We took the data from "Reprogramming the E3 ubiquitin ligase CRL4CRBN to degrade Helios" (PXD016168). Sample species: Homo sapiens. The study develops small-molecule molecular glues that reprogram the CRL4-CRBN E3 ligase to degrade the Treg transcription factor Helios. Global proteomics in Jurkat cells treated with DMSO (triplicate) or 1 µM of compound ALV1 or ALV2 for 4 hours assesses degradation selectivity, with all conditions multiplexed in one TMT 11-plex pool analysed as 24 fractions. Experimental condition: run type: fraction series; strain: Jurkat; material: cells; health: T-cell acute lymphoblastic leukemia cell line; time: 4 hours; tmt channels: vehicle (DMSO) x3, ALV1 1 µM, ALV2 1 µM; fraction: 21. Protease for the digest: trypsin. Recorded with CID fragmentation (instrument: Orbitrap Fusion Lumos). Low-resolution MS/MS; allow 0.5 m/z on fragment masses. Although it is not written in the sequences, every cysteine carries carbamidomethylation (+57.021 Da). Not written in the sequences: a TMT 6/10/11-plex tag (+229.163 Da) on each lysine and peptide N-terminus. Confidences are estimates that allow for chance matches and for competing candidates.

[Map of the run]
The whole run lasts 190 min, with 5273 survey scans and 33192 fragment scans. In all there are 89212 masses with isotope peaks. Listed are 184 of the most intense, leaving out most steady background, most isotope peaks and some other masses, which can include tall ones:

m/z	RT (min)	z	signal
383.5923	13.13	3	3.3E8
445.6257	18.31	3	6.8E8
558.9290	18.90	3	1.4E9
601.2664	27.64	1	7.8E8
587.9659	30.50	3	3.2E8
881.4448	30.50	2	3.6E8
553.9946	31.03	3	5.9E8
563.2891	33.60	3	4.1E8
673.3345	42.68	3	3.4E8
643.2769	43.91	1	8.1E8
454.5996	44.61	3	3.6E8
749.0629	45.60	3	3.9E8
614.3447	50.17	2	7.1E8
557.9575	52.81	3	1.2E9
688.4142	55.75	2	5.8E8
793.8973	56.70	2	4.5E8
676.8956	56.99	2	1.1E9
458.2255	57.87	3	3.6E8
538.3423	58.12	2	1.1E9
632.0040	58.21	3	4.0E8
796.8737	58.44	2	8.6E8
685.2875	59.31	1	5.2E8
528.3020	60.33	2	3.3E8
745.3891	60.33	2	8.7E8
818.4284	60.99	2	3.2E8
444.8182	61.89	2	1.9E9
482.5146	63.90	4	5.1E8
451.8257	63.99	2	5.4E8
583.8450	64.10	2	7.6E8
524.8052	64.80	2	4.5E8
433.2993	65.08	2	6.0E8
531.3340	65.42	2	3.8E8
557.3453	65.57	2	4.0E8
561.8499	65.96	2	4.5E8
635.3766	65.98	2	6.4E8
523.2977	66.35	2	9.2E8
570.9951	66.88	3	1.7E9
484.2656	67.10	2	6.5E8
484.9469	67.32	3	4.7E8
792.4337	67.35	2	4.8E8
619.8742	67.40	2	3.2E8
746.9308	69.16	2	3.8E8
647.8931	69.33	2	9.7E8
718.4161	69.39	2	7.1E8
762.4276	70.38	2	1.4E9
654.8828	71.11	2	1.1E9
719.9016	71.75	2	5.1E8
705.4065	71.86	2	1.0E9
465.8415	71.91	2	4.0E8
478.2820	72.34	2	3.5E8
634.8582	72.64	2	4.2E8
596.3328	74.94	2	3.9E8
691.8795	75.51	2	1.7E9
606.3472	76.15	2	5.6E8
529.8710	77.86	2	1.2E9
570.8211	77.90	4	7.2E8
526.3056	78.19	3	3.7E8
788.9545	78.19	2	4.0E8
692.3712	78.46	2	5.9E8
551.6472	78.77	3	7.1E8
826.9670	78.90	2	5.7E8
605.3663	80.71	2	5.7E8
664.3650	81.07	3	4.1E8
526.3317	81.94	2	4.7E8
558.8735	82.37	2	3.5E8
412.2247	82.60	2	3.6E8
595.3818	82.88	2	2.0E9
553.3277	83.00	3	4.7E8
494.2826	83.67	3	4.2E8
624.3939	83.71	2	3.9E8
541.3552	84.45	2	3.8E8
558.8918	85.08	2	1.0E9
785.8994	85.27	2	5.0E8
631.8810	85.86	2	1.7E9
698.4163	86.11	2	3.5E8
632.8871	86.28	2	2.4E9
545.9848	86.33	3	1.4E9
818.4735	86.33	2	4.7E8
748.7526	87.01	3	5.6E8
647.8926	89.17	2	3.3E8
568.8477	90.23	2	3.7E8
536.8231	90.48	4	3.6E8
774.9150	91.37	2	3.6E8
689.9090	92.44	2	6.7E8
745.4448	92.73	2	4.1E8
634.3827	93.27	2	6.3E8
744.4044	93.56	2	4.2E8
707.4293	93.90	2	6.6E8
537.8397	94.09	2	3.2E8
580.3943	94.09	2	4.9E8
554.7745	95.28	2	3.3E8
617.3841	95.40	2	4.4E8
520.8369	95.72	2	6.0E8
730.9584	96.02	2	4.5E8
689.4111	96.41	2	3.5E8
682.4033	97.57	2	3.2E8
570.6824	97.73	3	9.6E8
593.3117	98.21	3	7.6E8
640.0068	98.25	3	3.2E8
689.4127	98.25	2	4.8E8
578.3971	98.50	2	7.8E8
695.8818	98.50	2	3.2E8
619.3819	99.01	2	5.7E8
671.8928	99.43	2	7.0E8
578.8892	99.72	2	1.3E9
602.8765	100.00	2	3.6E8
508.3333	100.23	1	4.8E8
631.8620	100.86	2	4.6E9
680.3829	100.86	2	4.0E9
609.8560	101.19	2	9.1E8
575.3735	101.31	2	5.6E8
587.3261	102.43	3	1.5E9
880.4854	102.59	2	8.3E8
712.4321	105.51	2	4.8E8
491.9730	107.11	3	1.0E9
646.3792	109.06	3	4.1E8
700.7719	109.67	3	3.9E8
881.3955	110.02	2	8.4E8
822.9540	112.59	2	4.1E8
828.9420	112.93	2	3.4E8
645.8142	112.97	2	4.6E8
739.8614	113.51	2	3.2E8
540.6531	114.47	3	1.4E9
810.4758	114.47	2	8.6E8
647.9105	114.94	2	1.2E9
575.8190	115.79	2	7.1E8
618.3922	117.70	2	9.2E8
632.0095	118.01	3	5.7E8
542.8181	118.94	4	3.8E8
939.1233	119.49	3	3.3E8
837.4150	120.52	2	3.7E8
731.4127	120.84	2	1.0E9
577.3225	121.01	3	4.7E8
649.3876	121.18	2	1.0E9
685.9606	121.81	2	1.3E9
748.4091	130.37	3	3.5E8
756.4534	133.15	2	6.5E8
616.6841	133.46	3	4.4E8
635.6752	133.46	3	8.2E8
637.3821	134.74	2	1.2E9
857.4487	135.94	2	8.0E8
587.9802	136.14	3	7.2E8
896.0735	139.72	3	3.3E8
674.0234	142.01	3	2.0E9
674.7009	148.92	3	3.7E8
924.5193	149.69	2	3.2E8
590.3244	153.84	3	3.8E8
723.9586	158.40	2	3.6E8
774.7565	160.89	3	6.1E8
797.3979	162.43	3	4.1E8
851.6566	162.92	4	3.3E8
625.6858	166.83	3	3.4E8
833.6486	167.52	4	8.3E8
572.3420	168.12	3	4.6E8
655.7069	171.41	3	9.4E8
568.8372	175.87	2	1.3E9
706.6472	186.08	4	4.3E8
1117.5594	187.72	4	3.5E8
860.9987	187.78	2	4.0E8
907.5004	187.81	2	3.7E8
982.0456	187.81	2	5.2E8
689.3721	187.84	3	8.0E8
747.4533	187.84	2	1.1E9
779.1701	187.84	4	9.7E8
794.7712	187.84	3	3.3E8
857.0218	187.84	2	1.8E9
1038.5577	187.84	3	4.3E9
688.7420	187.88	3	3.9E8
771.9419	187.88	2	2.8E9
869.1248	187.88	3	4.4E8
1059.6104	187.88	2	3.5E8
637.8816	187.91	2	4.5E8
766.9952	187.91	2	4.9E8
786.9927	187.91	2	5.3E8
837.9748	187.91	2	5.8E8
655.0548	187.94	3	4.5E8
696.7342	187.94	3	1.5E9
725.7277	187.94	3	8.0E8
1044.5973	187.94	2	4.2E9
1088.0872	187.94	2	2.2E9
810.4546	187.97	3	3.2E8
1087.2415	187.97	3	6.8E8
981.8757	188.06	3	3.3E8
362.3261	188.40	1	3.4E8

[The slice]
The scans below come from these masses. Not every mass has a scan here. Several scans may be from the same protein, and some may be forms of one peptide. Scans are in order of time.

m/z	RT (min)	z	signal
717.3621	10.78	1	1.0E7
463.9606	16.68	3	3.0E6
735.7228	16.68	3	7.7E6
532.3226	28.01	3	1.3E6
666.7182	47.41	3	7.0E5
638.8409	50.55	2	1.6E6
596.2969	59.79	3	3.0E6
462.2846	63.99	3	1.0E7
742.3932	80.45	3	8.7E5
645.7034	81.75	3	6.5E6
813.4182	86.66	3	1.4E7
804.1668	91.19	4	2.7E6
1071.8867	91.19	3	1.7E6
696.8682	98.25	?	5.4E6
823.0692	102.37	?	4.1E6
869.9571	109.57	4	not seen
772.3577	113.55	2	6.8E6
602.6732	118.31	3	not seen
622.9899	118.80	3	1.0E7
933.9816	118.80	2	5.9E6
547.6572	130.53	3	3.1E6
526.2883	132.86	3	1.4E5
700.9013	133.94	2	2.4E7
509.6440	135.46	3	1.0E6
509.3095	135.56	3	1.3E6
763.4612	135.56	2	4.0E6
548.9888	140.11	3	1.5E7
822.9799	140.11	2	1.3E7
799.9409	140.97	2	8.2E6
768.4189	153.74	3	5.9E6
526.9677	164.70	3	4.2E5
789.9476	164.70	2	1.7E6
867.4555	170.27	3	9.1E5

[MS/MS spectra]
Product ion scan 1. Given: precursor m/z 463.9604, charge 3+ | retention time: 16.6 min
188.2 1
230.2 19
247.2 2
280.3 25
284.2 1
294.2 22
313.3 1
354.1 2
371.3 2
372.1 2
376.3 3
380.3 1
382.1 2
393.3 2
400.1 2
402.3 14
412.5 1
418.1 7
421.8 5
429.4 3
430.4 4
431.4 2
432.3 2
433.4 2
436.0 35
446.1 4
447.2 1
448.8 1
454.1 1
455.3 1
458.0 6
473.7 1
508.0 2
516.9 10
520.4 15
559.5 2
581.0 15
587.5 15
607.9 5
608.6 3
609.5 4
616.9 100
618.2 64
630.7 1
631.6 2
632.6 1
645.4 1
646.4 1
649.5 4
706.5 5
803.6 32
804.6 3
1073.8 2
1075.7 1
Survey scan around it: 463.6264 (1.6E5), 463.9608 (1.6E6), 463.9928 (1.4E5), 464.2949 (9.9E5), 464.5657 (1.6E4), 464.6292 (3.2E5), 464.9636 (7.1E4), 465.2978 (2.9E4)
Rank 1: KPGEGSK (prob. 99%)
From: Guanine nucleotide-binding protein-like 3-like protein (GNL3L, Q9NVN8)
Identified fragments: b1²⁺ = 294.2 | b3²⁺ = 371.3 | y1 = 376.3 | y6²⁺ = 402.3 | b4²⁺ = 436.0 | parent-H2O³⁺ = 458.0 | y3 = 520.4 | b1 = 587.5 | y4 = 649.5 | y5 = 706.5 | y6 = 803.6 | y6 M+1 = 804.6

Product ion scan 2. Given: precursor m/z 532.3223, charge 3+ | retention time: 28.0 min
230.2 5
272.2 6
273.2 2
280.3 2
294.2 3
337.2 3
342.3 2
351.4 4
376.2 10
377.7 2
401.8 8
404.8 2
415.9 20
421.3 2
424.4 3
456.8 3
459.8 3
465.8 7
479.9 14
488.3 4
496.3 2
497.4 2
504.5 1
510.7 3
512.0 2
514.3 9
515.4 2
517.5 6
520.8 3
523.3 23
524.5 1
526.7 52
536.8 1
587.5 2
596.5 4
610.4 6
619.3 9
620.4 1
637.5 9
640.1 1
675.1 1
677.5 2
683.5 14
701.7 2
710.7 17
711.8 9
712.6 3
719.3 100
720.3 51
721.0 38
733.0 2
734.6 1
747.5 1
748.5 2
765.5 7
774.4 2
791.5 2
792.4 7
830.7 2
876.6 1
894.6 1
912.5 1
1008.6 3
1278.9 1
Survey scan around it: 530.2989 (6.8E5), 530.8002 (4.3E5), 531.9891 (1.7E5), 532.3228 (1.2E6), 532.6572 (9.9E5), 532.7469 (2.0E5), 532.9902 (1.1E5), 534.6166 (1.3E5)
Rank 1: KNEQNFK (prob. 99%)
From: Cell division cycle 7-related protein kinase (CDC7, O00311)
Identified fragments: b1²⁺ = 294.2 | b2²⁺ = 351.4 | y1 = 376.2 | b3²⁺ = 415.9 | b4²⁺ = 479.9 | y2 = 523.3 | y2 M+1 = 524.5 | parent-H2O³⁺ = 526.7 | b1 = 587.5 | b6²⁺ = 610.4 | y3-H2O = 619.3 | y3-H2O M+1 = 620.4 | y3 = 637.5 | b2-H2O = 683.5 | y4-NH3 = 748.5 | y4 = 765.5 | y6 = 1008.6

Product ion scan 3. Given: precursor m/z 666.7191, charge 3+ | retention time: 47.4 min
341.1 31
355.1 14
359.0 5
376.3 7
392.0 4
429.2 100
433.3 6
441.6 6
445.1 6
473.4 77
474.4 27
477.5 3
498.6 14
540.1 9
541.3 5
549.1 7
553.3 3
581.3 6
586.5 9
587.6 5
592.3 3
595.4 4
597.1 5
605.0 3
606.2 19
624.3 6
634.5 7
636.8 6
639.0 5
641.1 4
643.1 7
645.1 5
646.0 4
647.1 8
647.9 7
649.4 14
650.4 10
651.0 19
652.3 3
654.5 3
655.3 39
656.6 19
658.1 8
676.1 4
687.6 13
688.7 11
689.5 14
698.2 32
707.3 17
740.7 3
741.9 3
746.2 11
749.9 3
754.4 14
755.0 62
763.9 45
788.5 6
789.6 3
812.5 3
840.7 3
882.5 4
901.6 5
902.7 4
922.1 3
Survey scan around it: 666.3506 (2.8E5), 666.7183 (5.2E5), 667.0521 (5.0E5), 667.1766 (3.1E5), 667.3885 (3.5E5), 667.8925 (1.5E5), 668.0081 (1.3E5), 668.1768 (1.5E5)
Rank 1: SVHTQVNTNTTLPK (prob. 99%)
From: N-acetyltransferase ESCO1 (ESCO1, Q5FWF5)
Identified fragments: y1 = 376.3 | y2 = 473.4 | y2 M+1 = 474.4 | b7²⁺ = 498.6 | b8-H2O²⁺ = 540.1 | b3 = 553.3 | y3 = 586.5 | b9²⁺ = 606.2 | b4 = 654.5 | b10²⁺ = 656.6 | y4 = 687.6 | b11²⁺ = 707.3 | b12-H2O²⁺ or a5 = 754.4 | y5 = 788.5 | y5 M+1 = 789.6

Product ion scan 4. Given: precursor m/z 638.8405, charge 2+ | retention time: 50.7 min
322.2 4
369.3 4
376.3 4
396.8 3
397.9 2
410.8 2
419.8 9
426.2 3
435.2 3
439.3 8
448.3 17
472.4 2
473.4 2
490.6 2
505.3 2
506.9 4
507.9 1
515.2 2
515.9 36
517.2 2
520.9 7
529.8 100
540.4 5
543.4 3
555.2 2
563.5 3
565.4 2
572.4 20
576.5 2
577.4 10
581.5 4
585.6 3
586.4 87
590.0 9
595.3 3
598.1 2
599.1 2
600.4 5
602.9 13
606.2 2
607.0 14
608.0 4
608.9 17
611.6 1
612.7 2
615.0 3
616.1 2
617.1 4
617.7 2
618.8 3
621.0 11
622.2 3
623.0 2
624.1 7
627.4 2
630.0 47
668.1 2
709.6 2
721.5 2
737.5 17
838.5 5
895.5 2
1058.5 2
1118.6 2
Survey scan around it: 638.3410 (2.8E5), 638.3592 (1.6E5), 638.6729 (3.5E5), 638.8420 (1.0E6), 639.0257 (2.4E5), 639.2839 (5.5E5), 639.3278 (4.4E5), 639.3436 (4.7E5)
Rank 1: ELAGHTGYLS (prob. 99%)
From: Guanine nucleotide-binding protein G(I)/G(S)/G(T) subunit beta-1 (GNB1, P62873)
Identified fragments: b6²⁺ = 419.8 | y4 = 439.3 | b7²⁺ = 448.3 | b2 = 472.4 | b8²⁺ = 529.8 | y5 = 540.4 | b3 = 543.4 | a4 = 572.4 | b9-H2O²⁺ = 577.4 | b9²⁺ = 586.4 | b4 = 600.4 | parent-H2O²⁺ = 630.0 | b5 = 737.5 | b6 = 838.5 | b7 = 895.5

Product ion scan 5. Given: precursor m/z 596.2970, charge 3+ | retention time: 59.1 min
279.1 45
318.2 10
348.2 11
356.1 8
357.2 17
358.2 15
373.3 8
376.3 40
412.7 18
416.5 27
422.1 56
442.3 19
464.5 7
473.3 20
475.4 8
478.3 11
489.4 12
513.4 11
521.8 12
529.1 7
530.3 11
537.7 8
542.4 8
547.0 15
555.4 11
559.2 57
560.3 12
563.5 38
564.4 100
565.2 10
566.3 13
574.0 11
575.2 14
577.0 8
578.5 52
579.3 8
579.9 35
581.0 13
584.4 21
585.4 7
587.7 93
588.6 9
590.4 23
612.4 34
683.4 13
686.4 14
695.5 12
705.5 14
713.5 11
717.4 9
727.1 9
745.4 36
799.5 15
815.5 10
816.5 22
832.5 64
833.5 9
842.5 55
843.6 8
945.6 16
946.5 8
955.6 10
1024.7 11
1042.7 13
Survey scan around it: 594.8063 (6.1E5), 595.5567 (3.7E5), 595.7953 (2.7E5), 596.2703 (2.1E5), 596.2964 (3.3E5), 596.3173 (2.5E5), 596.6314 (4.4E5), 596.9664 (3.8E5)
Rank 1: GEPVTELSWHSCR (prob. 99%)
From: STAGA complex 65 subunit gamma (SUPT7L, O94864)
Identified fragments: y2-NH3 = 318.2 | y5²⁺ = 373.3 | b6²⁺ = 422.1 | y7-H2O²⁺ = 464.5 | y7²⁺ = 473.3 | b7²⁺ = 478.3 | b3 = 513.4 | b8²⁺ = 521.8 | y8²⁺ = 537.7 | y4-NH3 = 542.4 | y4 = 559.2 | y4 M+1 = 560.3 | parent-H2O³⁺ = 590.4 | b4 = 612.4 | b10²⁺ = 683.4 | y11²⁺ = 686.4 | b5-H2O = 695.5 | b5 = 713.5 | b11²⁺ = 727.1 | y5 = 745.4 | y6 = 832.5 | y6 M+1 = 833.5 | b6 = 842.5 | b6 M+1 = 843.6 | y7 = 945.6 | y7 M+1 = 946.5 | b7 = 955.6 | b8-H2O = 1024.7 | b8 = 1042.7

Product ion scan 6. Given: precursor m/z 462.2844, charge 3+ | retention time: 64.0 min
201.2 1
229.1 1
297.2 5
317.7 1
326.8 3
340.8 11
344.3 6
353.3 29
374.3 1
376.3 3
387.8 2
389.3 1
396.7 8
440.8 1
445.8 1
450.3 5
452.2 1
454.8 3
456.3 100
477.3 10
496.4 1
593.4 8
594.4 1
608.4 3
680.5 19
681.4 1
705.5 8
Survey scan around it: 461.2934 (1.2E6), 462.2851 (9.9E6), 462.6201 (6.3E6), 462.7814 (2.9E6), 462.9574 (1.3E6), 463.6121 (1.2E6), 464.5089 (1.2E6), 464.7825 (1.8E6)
Rank 1: LLHSPMTK (prob. 99%)
From: Guanine nucleotide-binding protein-like 3-like protein (GNL3L, Q9NVN8)
Identified fragments: b3²⁺ = 297.2 | b4²⁺ = 340.8 | y4-H2O²⁺ = 344.3 | y4²⁺ = 353.3 | y1 = 376.3 | y5²⁺ = 396.7 | b6²⁺ = 454.8 | b2 = 456.3 | y2 = 477.3 | b3 = 593.4 | b3 M+1 = 594.4 | y3 = 608.4 | b4 = 680.5 | b4 M+1 = 681.4 | y4 = 705.5

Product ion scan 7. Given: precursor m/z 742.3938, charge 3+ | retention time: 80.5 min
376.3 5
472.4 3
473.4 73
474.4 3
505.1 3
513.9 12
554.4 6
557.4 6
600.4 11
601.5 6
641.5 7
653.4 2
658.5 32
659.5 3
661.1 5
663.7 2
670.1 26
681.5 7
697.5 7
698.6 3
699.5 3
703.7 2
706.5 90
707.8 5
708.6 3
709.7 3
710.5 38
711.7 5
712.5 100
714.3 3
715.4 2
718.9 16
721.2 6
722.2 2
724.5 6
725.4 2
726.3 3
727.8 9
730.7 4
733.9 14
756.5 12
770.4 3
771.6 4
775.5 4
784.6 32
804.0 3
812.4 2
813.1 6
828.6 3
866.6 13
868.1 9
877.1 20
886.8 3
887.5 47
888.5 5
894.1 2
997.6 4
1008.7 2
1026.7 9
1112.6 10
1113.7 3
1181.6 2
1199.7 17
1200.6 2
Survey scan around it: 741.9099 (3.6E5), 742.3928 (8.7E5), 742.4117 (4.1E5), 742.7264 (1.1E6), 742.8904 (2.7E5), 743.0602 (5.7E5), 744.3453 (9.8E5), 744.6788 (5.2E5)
Rank 1: AGDPGEMPQSPTGLGQPK (prob. 99%)
From: Bromodomain adjacent to zinc finger domain protein 2A (BAZ2A, Q9UIF9)
Identified fragments: y1 = 376.3 | y2 or b3 = 473.4 | y8²⁺ = 513.9 | b10²⁺ = 600.4 | y4-NH3 = 641.5 | y4 = 658.5 | y4 M+1 = 659.5 | y11²⁺ = 670.1 | b12²⁺ = 699.5 | b13-H2O²⁺ = 718.9 | b13²⁺ = 727.8 | b6 = 756.5 | y5 = 771.6 | b14²⁺ = 784.6 | b15²⁺ = 813.1 | b16-H2O²⁺ or y15-H2O²⁺ = 868.1 | y15²⁺ or b16²⁺ = 877.1 | b7 = 887.5 | b7 M+1 = 888.5 | y8-H2O = 1008.7 | y8 = 1026.7 | b9 = 1112.6 | b10-H2O = 1181.6 | b10 = 1199.7 | b10 M+1 = 1200.6

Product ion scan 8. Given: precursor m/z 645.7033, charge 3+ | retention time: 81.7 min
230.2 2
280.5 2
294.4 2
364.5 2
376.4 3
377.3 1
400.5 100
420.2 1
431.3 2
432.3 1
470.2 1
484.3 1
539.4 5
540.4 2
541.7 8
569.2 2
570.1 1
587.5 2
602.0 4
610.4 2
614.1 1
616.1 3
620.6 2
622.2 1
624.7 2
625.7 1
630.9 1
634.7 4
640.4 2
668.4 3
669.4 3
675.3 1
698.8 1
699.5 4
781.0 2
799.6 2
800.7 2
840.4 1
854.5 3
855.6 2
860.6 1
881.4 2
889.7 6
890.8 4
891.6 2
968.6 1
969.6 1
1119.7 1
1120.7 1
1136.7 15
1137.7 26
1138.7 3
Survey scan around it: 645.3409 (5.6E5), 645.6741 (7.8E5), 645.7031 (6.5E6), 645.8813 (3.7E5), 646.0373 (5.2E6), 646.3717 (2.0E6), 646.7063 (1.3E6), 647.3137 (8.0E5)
Rank 1: KPDPANWEYK (prob. 99%)
From: Nuclear exosome regulator NRDE2 (NRDE2, Q9H7Z3)
Identified fragments: y1 = 376.4 | y1 M+1 = 377.3 | b3²⁺ = 400.5 | y2 = 539.4 | y2 M+1 = 540.4 | b1 = 587.5 | b7²⁺ = 634.7 | y3 = 668.4 | y4 = 854.5 | y4 M+1 = 855.6 | y5 = 968.6 | y7 = 1136.7

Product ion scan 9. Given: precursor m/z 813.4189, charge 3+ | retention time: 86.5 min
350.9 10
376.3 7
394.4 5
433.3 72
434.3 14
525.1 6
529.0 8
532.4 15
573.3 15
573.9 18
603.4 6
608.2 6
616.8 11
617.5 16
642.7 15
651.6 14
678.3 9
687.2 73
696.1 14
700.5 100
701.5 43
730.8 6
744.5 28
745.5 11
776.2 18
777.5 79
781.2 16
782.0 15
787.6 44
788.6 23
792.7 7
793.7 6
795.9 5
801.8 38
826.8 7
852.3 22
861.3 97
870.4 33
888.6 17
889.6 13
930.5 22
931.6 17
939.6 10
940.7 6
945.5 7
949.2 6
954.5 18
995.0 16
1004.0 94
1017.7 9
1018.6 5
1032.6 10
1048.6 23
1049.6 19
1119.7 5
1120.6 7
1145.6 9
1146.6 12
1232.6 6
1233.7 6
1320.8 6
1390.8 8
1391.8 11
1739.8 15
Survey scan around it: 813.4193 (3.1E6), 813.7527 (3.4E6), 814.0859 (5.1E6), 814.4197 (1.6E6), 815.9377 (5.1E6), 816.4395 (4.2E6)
Rank 1: SSSGPVWSGASSACTSPAVGK (prob. 99%)
From: G2 and S phase-expressed protein 1 (GTSE1, Q9NYZ3)
Identified fragments: y5²⁺ = 350.9 | y6²⁺ = 394.4 | y2 = 433.3 | y2 M+1 = 434.3 | y8²⁺ = 525.1 | y3 = 532.4 | b10²⁺ = 573.3 | y4 = 603.4 | b11²⁺ = 616.8 | b12-H2O²⁺ = 651.6 | b13-H2O²⁺ = 687.2 | b13²⁺ = 696.1 | y5 = 700.5 | y5 M+1 = 701.5 | b6 = 744.5 | b6 M+1 = 745.5 | b14²⁺ = 776.2 | y6 = 787.6 | y6 M+1 = 788.6 | y7 = 888.6 | b7 = 930.5 | b8 = 1017.7 | y8 = 1048.6 | y8 M+1 = 1049.6 | y9 = 1119.7 | b10 = 1145.6 | b11 = 1232.6 | b13 = 1390.8

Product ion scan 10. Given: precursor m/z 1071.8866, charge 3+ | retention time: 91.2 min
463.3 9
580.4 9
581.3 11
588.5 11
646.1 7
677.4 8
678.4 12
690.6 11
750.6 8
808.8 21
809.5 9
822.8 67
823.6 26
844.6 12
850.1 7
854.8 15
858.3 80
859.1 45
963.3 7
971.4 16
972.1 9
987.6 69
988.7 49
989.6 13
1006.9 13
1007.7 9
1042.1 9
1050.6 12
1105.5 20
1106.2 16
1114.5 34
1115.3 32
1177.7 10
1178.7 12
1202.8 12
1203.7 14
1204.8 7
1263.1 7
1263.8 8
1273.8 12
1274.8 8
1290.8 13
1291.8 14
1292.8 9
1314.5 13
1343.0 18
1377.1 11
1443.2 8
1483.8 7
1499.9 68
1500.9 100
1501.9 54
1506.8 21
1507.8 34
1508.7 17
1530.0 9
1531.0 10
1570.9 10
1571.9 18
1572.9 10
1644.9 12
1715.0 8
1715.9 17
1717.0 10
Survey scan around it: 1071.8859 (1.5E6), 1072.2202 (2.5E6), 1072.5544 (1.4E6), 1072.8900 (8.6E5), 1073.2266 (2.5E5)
Rank 1: TSLGPGGSYQISEHAPEASQPAENISK (prob. 90%)
From: A-kinase-interacting protein 1 (AKIP1, Q9NQ31)
Identified fragments: y2 = 463.3 | b4 = 588.5 | b11²⁺ = 646.1 | y4 = 690.6 | y12²⁺ = 750.6 | b14²⁺ = 822.8 | y14²⁺ = 854.8 | b15²⁺ = 858.3 | b17²⁺ = 971.4 | y7 = 987.6 | y7 M+1 = 988.7 | b18²⁺ = 1006.9 | b20²⁺ = 1114.5 | b10 = 1177.7 | y9 = 1202.8 | b23²⁺ = 1263.1 | y10 = 1273.8 | y10 M+1 = 1274.8 | b11 = 1290.8 | y12 = 1499.9 | b13 = 1506.8 | y13 = 1570.9 | b15 = 1715.0

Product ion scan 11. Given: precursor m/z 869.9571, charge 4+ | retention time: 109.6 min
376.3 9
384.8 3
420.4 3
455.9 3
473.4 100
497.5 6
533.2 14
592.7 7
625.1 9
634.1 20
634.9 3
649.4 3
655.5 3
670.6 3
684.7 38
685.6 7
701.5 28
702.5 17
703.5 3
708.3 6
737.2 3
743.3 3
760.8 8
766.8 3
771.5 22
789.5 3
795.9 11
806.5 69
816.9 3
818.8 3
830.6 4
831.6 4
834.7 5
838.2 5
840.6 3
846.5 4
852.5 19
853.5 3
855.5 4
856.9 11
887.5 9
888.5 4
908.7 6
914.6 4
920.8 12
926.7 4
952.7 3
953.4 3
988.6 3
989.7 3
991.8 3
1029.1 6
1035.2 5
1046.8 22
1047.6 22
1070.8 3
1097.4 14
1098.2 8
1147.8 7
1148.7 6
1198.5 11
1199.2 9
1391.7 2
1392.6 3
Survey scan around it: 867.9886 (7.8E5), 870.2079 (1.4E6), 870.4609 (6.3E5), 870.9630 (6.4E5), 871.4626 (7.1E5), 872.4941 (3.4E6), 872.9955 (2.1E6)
Rank 1: EPAAAVAATATTTPATATTASASASSTGEPEVK (prob. 90%)
From: Forkhead box protein K1 (FOXK1, P85037)
Identified fragments: y1 = 376.3 | y4 = 701.5 | y5 = 830.6 | y6 = 887.5 | y6 M+1 = 888.5 | y7 = 988.6 | y20²⁺ = 1046.8 | y21²⁺ = 1097.4 | y22²⁺ = 1147.8 | y23²⁺ = 1198.5 | y12 = 1391.7 | y12 M+1 = 1392.6

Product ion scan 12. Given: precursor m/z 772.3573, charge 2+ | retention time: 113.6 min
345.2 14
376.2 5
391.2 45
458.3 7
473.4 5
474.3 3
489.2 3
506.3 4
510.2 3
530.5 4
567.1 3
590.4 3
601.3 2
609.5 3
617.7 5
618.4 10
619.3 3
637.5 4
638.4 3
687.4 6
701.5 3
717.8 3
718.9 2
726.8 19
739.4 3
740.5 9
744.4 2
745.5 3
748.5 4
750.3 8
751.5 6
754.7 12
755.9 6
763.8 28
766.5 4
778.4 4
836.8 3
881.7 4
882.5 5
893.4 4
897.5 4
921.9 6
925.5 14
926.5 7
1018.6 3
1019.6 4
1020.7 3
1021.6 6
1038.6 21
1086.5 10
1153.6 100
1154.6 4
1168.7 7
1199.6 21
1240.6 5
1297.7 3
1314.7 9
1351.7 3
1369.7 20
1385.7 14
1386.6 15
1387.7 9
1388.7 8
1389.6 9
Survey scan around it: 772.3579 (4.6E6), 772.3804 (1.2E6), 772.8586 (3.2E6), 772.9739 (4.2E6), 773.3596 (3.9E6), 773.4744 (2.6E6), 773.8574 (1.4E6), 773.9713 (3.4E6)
Rank 1: DLCCFLDSER (prob. 99%)
From: Coiled-coil domain-containing protein 85B (CCDC85B, Q15834)
Identified fragments: b1 = 345.2 | y3 = 391.2 | b2 = 458.3 | y4-NH3 = 489.2 | y4 = 506.3 | a3 = 590.4 | b3 = 618.4 | y6-H2O = 748.5 | a4 = 750.3 | y6 = 766.5 | b4 = 778.4 | a5 = 897.5 | b5 = 925.5 | b6 = 1038.6 | y8 = 1086.5 | b7 = 1153.6 | b7 M+1 = 1154.6 | y9 = 1199.6 | b8 = 1240.6 | b9-H2O = 1351.7 | b9 = 1369.7

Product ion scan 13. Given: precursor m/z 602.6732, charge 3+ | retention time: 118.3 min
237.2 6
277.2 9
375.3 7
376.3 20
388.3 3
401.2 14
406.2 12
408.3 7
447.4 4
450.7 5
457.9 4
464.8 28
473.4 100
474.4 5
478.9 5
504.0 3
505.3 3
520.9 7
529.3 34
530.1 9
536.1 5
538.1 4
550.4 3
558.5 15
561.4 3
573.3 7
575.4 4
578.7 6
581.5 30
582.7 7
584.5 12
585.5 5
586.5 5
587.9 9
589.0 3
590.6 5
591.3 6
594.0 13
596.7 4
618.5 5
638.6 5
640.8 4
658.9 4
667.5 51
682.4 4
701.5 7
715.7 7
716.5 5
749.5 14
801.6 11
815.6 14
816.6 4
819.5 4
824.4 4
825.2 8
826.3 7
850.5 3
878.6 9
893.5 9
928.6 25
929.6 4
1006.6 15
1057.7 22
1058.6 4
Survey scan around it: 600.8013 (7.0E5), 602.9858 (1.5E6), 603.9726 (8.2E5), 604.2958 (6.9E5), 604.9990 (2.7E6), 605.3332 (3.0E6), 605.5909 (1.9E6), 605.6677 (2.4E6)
Rank 1: TEIQNIEFEPK (prob. 99%)
From: E3 ubiquitin-protein ligase SHPRH (SHPRH, Q149N8)
Identified fragments: y2²⁺ = 237.2 | y4²⁺ = 375.3 | y1 = 376.3 | b5²⁺ = 408.3 | b6²⁺ = 464.8 | y2 = 473.4 | y2 M+1 = 474.4 | b7²⁺ = 529.3 | b3 = 573.3 | y3-H2O = 584.5 | y3-H2O M+1 = 585.5 | b8-H2O²⁺ = 594.0 | b9²⁺ = 667.5 | b4 = 701.5 | y4 = 749.5 | b5 = 815.6 | b5 M+1 = 816.6 | y5 = 878.6 | b6 = 928.6 | b6 M+1 = 929.6 | b7 = 1057.7 | b7 M+1 = 1058.6

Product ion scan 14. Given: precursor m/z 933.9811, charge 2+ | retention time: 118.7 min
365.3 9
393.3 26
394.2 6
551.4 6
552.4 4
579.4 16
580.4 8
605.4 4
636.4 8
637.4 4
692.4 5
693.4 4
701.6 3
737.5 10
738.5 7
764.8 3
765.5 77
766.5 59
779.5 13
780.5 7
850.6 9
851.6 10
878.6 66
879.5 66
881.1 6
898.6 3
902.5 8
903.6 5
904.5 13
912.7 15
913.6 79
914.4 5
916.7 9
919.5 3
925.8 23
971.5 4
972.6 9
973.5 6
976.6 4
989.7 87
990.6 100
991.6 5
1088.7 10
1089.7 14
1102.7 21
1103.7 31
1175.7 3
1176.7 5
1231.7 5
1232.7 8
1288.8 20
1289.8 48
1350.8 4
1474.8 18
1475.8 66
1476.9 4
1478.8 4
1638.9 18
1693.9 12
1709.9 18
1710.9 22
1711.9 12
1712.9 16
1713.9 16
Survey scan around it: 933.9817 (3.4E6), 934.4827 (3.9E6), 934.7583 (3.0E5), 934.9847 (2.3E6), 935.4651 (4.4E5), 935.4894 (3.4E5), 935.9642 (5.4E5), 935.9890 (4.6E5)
Rank 1: YWGEIPISSSQTNR (prob. 99%)
From: STAGA complex 65 subunit gamma (SUPT7L, O94864)
Identified fragments: a1 = 365.3 | b1 = 393.3 | b1 M+1 = 394.2 | a2 = 551.4 | b2 = 579.4 | b2 M+1 = 580.4 | y5 = 605.4 | b3 = 636.4 | b3 M+1 = 637.4 | y6 = 692.4 | a4 = 737.5 | b4 = 765.5 | y7 = 779.5 | y7 M+1 = 780.5 | a5 = 850.6 | b5 = 878.6 | y9-H2O = 971.5 | y9-NH3 = 972.6 | y9-NH3 M+1 = 973.5 | y9 = 989.7 | b7 = 1088.7 | y10 = 1102.7 | b8 = 1175.7 | y11 = 1231.7 | y12 = 1288.8 | y13 = 1474.8

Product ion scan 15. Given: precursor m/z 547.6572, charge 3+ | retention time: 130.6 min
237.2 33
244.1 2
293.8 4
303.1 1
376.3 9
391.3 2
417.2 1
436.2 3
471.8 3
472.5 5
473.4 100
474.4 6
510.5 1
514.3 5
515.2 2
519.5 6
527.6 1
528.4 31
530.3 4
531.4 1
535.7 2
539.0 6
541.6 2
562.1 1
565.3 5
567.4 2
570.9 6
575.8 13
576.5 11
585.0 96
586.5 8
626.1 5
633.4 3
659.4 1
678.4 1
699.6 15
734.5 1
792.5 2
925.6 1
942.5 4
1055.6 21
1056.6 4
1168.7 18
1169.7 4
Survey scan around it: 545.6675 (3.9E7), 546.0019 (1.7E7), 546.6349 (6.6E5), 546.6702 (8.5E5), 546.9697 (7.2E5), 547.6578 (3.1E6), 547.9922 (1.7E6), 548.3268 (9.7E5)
Rank 1: no confident match

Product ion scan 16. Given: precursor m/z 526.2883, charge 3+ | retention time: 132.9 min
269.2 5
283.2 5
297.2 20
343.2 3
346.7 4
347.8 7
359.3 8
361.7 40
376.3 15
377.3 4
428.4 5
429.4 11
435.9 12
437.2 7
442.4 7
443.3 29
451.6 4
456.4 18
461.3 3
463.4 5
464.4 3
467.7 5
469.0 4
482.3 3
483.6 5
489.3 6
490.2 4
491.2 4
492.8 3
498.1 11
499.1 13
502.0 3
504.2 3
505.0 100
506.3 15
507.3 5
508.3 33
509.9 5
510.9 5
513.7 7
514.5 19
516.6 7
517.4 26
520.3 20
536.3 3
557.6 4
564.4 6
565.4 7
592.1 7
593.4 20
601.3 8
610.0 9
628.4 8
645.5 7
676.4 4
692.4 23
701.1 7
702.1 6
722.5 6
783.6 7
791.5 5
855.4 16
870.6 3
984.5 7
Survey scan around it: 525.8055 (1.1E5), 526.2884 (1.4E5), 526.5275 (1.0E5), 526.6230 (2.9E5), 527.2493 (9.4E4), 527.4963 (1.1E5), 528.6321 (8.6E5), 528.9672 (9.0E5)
Rank 1: LLHEYWM(ox)ALR (prob. 99%)
From: E3 ubiquitin-protein ligase SHPRH (SHPRH, Q149N8)
Identified fragments: b3²⁺ = 297.2 | b1 = 343.2 | y5²⁺ = 346.7 | y3 = 359.3 | b4²⁺ = 361.7 | b5²⁺ = 443.3 | b2 = 456.4 | y4-NH3 = 489.3 | y7²⁺ = 492.8 | y4 = 506.3 | y4 M+1 = 507.3 | parent-H2O³⁺ = 520.3 | b6²⁺ = 536.3 | a3 = 565.4 | b3 = 593.4 | b7²⁺ = 610.0 | b8²⁺ = 645.5 | y5 = 692.4 | b4 = 722.5 | y6 = 855.4 | y7 = 984.5

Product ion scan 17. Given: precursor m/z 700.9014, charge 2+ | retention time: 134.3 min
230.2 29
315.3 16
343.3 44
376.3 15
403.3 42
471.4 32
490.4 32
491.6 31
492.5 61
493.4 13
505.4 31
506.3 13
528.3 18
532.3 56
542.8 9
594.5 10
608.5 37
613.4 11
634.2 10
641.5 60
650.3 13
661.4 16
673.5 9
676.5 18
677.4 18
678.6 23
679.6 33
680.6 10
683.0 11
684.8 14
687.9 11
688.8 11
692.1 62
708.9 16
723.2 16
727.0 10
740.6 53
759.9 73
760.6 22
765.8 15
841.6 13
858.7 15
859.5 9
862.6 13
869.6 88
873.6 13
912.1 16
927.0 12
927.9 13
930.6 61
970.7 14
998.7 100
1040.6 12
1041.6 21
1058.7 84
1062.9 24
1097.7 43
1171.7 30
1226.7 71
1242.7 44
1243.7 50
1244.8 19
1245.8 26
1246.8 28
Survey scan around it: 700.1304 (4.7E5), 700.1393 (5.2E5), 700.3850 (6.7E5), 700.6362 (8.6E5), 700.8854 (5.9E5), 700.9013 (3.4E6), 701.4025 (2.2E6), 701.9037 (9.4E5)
Rank 1: LQGLVEEVER (prob. 99%)
From: HAUS augmin-like complex subunit 5 (HAUS5, O94927)
Identified fragments: a1 = 315.3 | b1 = 343.3 | y3 = 403.3 | b2 = 471.4 | b3 = 528.3 | y4 = 532.3 | a4 = 613.4 | b4 = 641.5 | y5 = 661.4 | parent-H2O²⁺ = 692.1 | b5 = 740.6 | y6 = 760.6 | a6 = 841.6 | b6 = 869.6 | y7 = 873.6 | y8 = 930.6 | b7 = 998.7 | y9-H2O = 1040.6 | y9-NH3 = 1041.6 | y9 = 1058.7 | b8 = 1097.7 | b9 = 1226.7

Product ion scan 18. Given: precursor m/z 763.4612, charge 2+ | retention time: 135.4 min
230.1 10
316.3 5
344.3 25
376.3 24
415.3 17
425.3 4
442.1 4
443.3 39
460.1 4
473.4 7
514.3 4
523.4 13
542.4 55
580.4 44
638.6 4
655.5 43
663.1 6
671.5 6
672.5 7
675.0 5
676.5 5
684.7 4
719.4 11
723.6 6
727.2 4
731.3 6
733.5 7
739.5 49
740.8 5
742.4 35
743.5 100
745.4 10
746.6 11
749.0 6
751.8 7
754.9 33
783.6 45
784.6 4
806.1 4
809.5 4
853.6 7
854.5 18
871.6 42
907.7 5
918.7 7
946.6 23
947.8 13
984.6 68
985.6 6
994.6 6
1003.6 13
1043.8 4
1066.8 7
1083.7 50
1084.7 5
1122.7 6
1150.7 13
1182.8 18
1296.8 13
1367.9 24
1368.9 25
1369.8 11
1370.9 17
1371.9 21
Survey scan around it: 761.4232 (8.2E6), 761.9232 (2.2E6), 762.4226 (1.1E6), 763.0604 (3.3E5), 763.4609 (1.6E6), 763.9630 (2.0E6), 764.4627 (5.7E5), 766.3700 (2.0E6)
Rank 1: NVVLQYGFK (prob. 99%)
From: Carnosine N-methyltransferase (CARNMT1, Q8N4J0)
Identified fragments: a1 = 316.3 | b1 = 344.3 | y1 = 376.3 | a2 = 415.3 | b2-H2O = 425.3 | b2 = 443.3 | a3 = 514.3 | y2 = 523.4 | b3 = 542.4 | y3 = 580.4 | b4-NH3 = 638.6 | b4 = 655.5 | y4 = 743.5 | parent-H2O²⁺ = 754.9 | b5 = 783.6 | b5 M+1 = 784.6 | y5-H2O = 853.6 | y5-NH3 = 854.5 | y5 = 871.6 | a6 = 918.7 | b6 = 946.6 | b6 M+1 = 947.8 | y6 = 984.6 | b7 = 1003.6 | y7-NH3 = 1066.8 | y7 = 1083.7 | y7 M+1 = 1084.7 | a8 = 1122.7 | b8 = 1150.7 | y8 = 1182.8

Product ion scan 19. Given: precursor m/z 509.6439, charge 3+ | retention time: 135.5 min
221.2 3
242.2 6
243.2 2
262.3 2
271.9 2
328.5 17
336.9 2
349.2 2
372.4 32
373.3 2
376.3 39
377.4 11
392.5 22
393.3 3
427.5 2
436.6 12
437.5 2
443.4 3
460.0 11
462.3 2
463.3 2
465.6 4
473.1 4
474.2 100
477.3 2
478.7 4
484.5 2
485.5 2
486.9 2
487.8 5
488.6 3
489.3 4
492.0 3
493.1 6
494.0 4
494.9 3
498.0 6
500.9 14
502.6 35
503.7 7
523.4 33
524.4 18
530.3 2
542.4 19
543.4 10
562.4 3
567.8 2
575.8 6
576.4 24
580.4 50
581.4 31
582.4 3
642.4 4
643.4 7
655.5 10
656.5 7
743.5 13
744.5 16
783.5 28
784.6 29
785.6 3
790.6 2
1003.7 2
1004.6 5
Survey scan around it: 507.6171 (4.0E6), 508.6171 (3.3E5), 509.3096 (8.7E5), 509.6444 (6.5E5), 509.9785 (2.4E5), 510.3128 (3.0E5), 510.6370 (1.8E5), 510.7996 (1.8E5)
Rank 1: NVVLQYGFK as its M+1 isotope (prob. 99%)
From: Carnosine N-methyltransferase (CARNMT1, Q8N4J0)
Identified fragments: y2²⁺ = 262.3 | b4²⁺ = 328.5 | y4²⁺ = 372.4 | y1 = 376.3 | y1 M+1 = 377.4 | b5²⁺ = 392.5 | y5²⁺ = 436.6 | b2 = 443.4 | b6²⁺ = 474.2 | b7²⁺ = 502.6 | y2 = 523.4 | b3 or y7²⁺ = 542.4 | y3-H2O = 562.4 | y3 = 580.4 | b4 = 655.5 | y4 = 743.5 | b5 = 783.5 | b7 = 1003.7

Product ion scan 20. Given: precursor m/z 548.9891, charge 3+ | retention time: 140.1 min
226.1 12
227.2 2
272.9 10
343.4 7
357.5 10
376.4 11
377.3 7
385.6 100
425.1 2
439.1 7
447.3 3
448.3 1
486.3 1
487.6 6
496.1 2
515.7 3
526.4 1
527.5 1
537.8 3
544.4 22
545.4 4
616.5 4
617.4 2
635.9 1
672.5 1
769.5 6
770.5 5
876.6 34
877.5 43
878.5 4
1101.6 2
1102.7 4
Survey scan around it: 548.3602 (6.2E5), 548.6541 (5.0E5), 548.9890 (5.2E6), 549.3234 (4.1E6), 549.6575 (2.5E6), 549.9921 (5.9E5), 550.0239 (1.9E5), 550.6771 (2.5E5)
Rank 1: ISWPYPQPAK (prob. 99%)
From: Guanine nucleotide-binding protein-like 3-like protein (GNL3L, Q9NVN8)
Identified fragments: y3²⁺ = 272.9 | b1 = 343.4 | b4²⁺ = 357.5 | y1 = 376.4 | y5²⁺ = 385.6 | b5²⁺ = 439.1 | y2 = 447.3 | y2 M+1 = 448.3 | b6²⁺ = 487.6 | y7²⁺ = 515.7 | y3 = 544.4 | y3 M+1 = 545.4 | b3 = 616.5 | y4 = 672.5 | y5 = 769.5 | b5 = 876.6 | b7 = 1101.6

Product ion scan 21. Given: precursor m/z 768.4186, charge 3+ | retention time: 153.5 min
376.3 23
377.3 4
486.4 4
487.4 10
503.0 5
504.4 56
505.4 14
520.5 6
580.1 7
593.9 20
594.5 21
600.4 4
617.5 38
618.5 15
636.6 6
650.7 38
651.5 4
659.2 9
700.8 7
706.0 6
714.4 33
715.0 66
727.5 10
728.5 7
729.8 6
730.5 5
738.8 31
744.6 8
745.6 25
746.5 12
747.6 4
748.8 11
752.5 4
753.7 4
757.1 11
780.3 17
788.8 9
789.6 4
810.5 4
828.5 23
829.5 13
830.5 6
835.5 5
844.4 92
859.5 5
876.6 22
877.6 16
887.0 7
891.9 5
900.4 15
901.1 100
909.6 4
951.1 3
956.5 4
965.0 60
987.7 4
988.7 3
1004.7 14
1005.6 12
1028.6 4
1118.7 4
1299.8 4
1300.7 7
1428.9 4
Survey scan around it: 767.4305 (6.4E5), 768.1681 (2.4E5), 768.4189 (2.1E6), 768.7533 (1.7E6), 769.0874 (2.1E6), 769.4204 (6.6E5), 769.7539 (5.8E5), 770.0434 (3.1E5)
Rank 1: CHSLTPNFLQMQLQK (prob. 99%)
From: Kelch-like ECH-associated protein 1 (KEAP1, Q14145)
Identified fragments: y1 = 376.3 | y1 M+1 = 377.3 | y2-H2O = 486.4 | y2-NH3 = 487.4 | y6²⁺ = 503.0 | y2 = 504.4 | y2 M+1 = 505.4 | b7²⁺ = 520.5 | b8²⁺ = 593.9 | y3-NH3 = 600.4 | y3 = 617.5 | y3 M+1 = 618.5 | b9²⁺ = 650.7 | b10²⁺ = 714.4 | b4 or y4-H2O = 727.5 | y10²⁺ = 738.8 | y4 = 745.6 | y4 M+1 = 746.5 | b11²⁺ or y11-H2O²⁺ = 780.3 | y11²⁺ = 788.8 | b5-H2O = 810.5 | b5 = 828.5 | b5 M+1 = 829.5 | b12²⁺ = 844.4 | y5-NH3 = 859.5 | y5 = 876.6 | b13²⁺ = 900.4 | y6-NH3 = 987.7 | y6 = 1004.7 | b9 = 1299.8

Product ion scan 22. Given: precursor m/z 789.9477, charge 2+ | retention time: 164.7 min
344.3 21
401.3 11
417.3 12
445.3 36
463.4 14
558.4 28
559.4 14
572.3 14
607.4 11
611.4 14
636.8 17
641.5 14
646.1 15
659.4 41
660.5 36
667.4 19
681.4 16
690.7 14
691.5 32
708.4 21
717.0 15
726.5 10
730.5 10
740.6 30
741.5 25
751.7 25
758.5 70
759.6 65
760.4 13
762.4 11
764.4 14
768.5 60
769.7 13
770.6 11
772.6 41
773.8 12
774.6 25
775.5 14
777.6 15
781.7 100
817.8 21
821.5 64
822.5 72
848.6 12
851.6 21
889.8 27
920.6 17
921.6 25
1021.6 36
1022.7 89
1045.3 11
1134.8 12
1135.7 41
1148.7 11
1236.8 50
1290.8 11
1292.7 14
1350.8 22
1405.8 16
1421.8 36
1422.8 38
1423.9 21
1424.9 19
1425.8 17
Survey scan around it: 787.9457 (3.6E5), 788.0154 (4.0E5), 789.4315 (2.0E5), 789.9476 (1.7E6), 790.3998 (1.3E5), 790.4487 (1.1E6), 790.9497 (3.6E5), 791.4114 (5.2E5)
Rank 1: NTITVPASFMLR (prob. 90%)
From: DDB1- and CUL4-associated factor 6 (DCAF6, Q58WW2)
Identified fragments: b1 = 344.3 | y3-H2O = 401.3 | a2 = 417.3 | b2 = 445.3 | b3 = 558.4 | b3 M+1 = 559.4 | b4-H2O = 641.5 | b4 = 659.4 | a5 = 730.5 | b5-H2O = 740.6 | b5 = 758.5 | y7 = 821.5 | y8 = 920.6 | y9 = 1021.6 | y10 = 1134.8

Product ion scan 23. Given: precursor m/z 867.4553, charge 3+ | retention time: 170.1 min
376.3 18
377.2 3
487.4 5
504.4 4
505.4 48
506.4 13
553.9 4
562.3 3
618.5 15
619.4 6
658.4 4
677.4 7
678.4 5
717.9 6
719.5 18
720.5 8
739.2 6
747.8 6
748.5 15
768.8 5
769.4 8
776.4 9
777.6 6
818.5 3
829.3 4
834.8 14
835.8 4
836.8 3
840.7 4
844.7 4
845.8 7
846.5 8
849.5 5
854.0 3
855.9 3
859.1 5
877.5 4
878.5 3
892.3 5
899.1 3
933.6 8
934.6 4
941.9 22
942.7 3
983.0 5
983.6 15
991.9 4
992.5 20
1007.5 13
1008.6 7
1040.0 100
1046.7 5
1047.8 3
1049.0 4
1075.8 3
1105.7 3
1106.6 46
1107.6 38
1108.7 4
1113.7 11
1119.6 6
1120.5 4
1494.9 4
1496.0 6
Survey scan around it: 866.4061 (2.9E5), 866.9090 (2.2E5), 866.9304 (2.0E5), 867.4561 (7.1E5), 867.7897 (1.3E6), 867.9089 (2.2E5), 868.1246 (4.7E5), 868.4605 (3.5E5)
Rank 1: QNGEEGYVPTSYIDVTLEK (prob. 99%)
From: Formin-binding protein 1-like (FNBP1L, Q5T0N5)
Identified fragments: y1 = 376.3 | y1 M+1 = 377.2 | y2-H2O = 487.4 | y2 = 505.4 | y2 M+1 = 506.4 | y3 = 618.5 | y3 M+1 = 619.4 | b4 = 658.4 | y4 = 719.5 | y4 M+1 = 720.5 | b13²⁺ = 834.8 | y6 = 933.6 | y6 M+1 = 934.6 | b15²⁺ = 941.9 | b7 = 1007.5 | b7 M+1 = 1008.6 | b17-H2O²⁺ or b17-NH3²⁺ = 1040.0 | y7 = 1046.7 | y7 M+1 = 1047.8 | b8 = 1106.6 | b8 M+1 = 1107.6 | y11 = 1494.9

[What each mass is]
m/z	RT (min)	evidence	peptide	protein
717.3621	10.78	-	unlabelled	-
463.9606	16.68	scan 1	KPGEGSK	GNL3L
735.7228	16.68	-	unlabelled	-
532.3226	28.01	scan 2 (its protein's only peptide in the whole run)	KNEQNFK	CDC7 (rests on one peptide)
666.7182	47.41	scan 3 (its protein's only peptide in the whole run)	SVHTQVNTNTTLPK	ESCO1 (rests on one peptide)
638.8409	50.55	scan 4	ELAGHTGYLS	GNB1
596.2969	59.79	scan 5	GEPVTELSWHSCR	SUPT7L
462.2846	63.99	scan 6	LLHSPMTK	GNL3L
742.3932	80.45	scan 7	AGDPGEMPQSPTGLGQPK	BAZ2A
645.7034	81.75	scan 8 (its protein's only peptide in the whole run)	KPDPANWEYK	NRDE2 (rests on one peptide)
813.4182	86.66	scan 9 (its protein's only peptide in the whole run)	SSSGPVWSGASSACTSPAVGK	GTSE1 (rests on one peptide)
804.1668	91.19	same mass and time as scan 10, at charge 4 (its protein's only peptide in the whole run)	TSLGPGGSYQISEHAPEASQPAENISK	AKIP1 (rests on one peptide)
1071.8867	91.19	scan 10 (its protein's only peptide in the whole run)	TSLGPGGSYQISEHAPEASQPAENISK	AKIP1 (rests on one peptide)
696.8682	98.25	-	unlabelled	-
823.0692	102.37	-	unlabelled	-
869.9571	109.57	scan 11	EPAAAVAATATTTPATATTASASASSTGEPEVK	FOXK1
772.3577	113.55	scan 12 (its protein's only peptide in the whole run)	DLCCFLDSER	CCDC85B (rests on one peptide)
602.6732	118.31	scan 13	TEIQNIEFEPK	SHPRH
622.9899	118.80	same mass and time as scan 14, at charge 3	YWGEIPISSSQTNR	SUPT7L
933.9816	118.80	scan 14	YWGEIPISSSQTNR	SUPT7L
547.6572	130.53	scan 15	unlabelled	-
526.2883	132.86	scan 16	LLHEYWM(ox)ALR	SHPRH
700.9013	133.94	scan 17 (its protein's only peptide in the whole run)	LQGLVEEVER	HAUS5 (rests on one peptide)
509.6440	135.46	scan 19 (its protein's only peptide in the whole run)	NVVLQYGFK as its M+1 isotope	CARNMT1 (rests on one peptide)
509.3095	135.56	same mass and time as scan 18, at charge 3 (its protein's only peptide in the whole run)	NVVLQYGFK	CARNMT1 (rests on one peptide)
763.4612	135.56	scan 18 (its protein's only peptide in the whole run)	NVVLQYGFK	CARNMT1 (rests on one peptide)
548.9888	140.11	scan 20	ISWPYPQPAK	GNL3L
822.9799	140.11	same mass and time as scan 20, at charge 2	ISWPYPQPAK	GNL3L
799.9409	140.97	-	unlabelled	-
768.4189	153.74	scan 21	CHSLTPNFLQMQLQK	KEAP1
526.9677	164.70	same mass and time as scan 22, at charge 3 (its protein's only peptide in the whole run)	NTITVPASFMLR	DCAF6 (rests on one peptide)
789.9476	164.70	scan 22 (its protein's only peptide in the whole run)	NTITVPASFMLR	DCAF6 (rests on one peptide)
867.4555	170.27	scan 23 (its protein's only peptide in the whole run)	QNGEEGYVPTSYIDVTLEK	FNBP1L (rests on one peptide)

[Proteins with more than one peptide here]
- Scans 1, 6 and 20: 3 peptides of Guanine nucleotide-binding protein-like 3-like protein (GNL3L, Q9NVN8). These scans cover residues 10-16, 21-30 and 462-469 of its 582 residues.
- Scans 5 and 14: 2 peptides of STAGA complex 65 subunit gamma (SUPT7L, O94864). These scans cover residues 6-19 and 143-155 of its 414 residues.
- Scans 13 and 16: 2 peptides of E3 ubiquitin-protein ligase SHPRH (SHPRH, Q149N8). These scans cover residues 424-434 and 1337-1346 of its 1683 residues.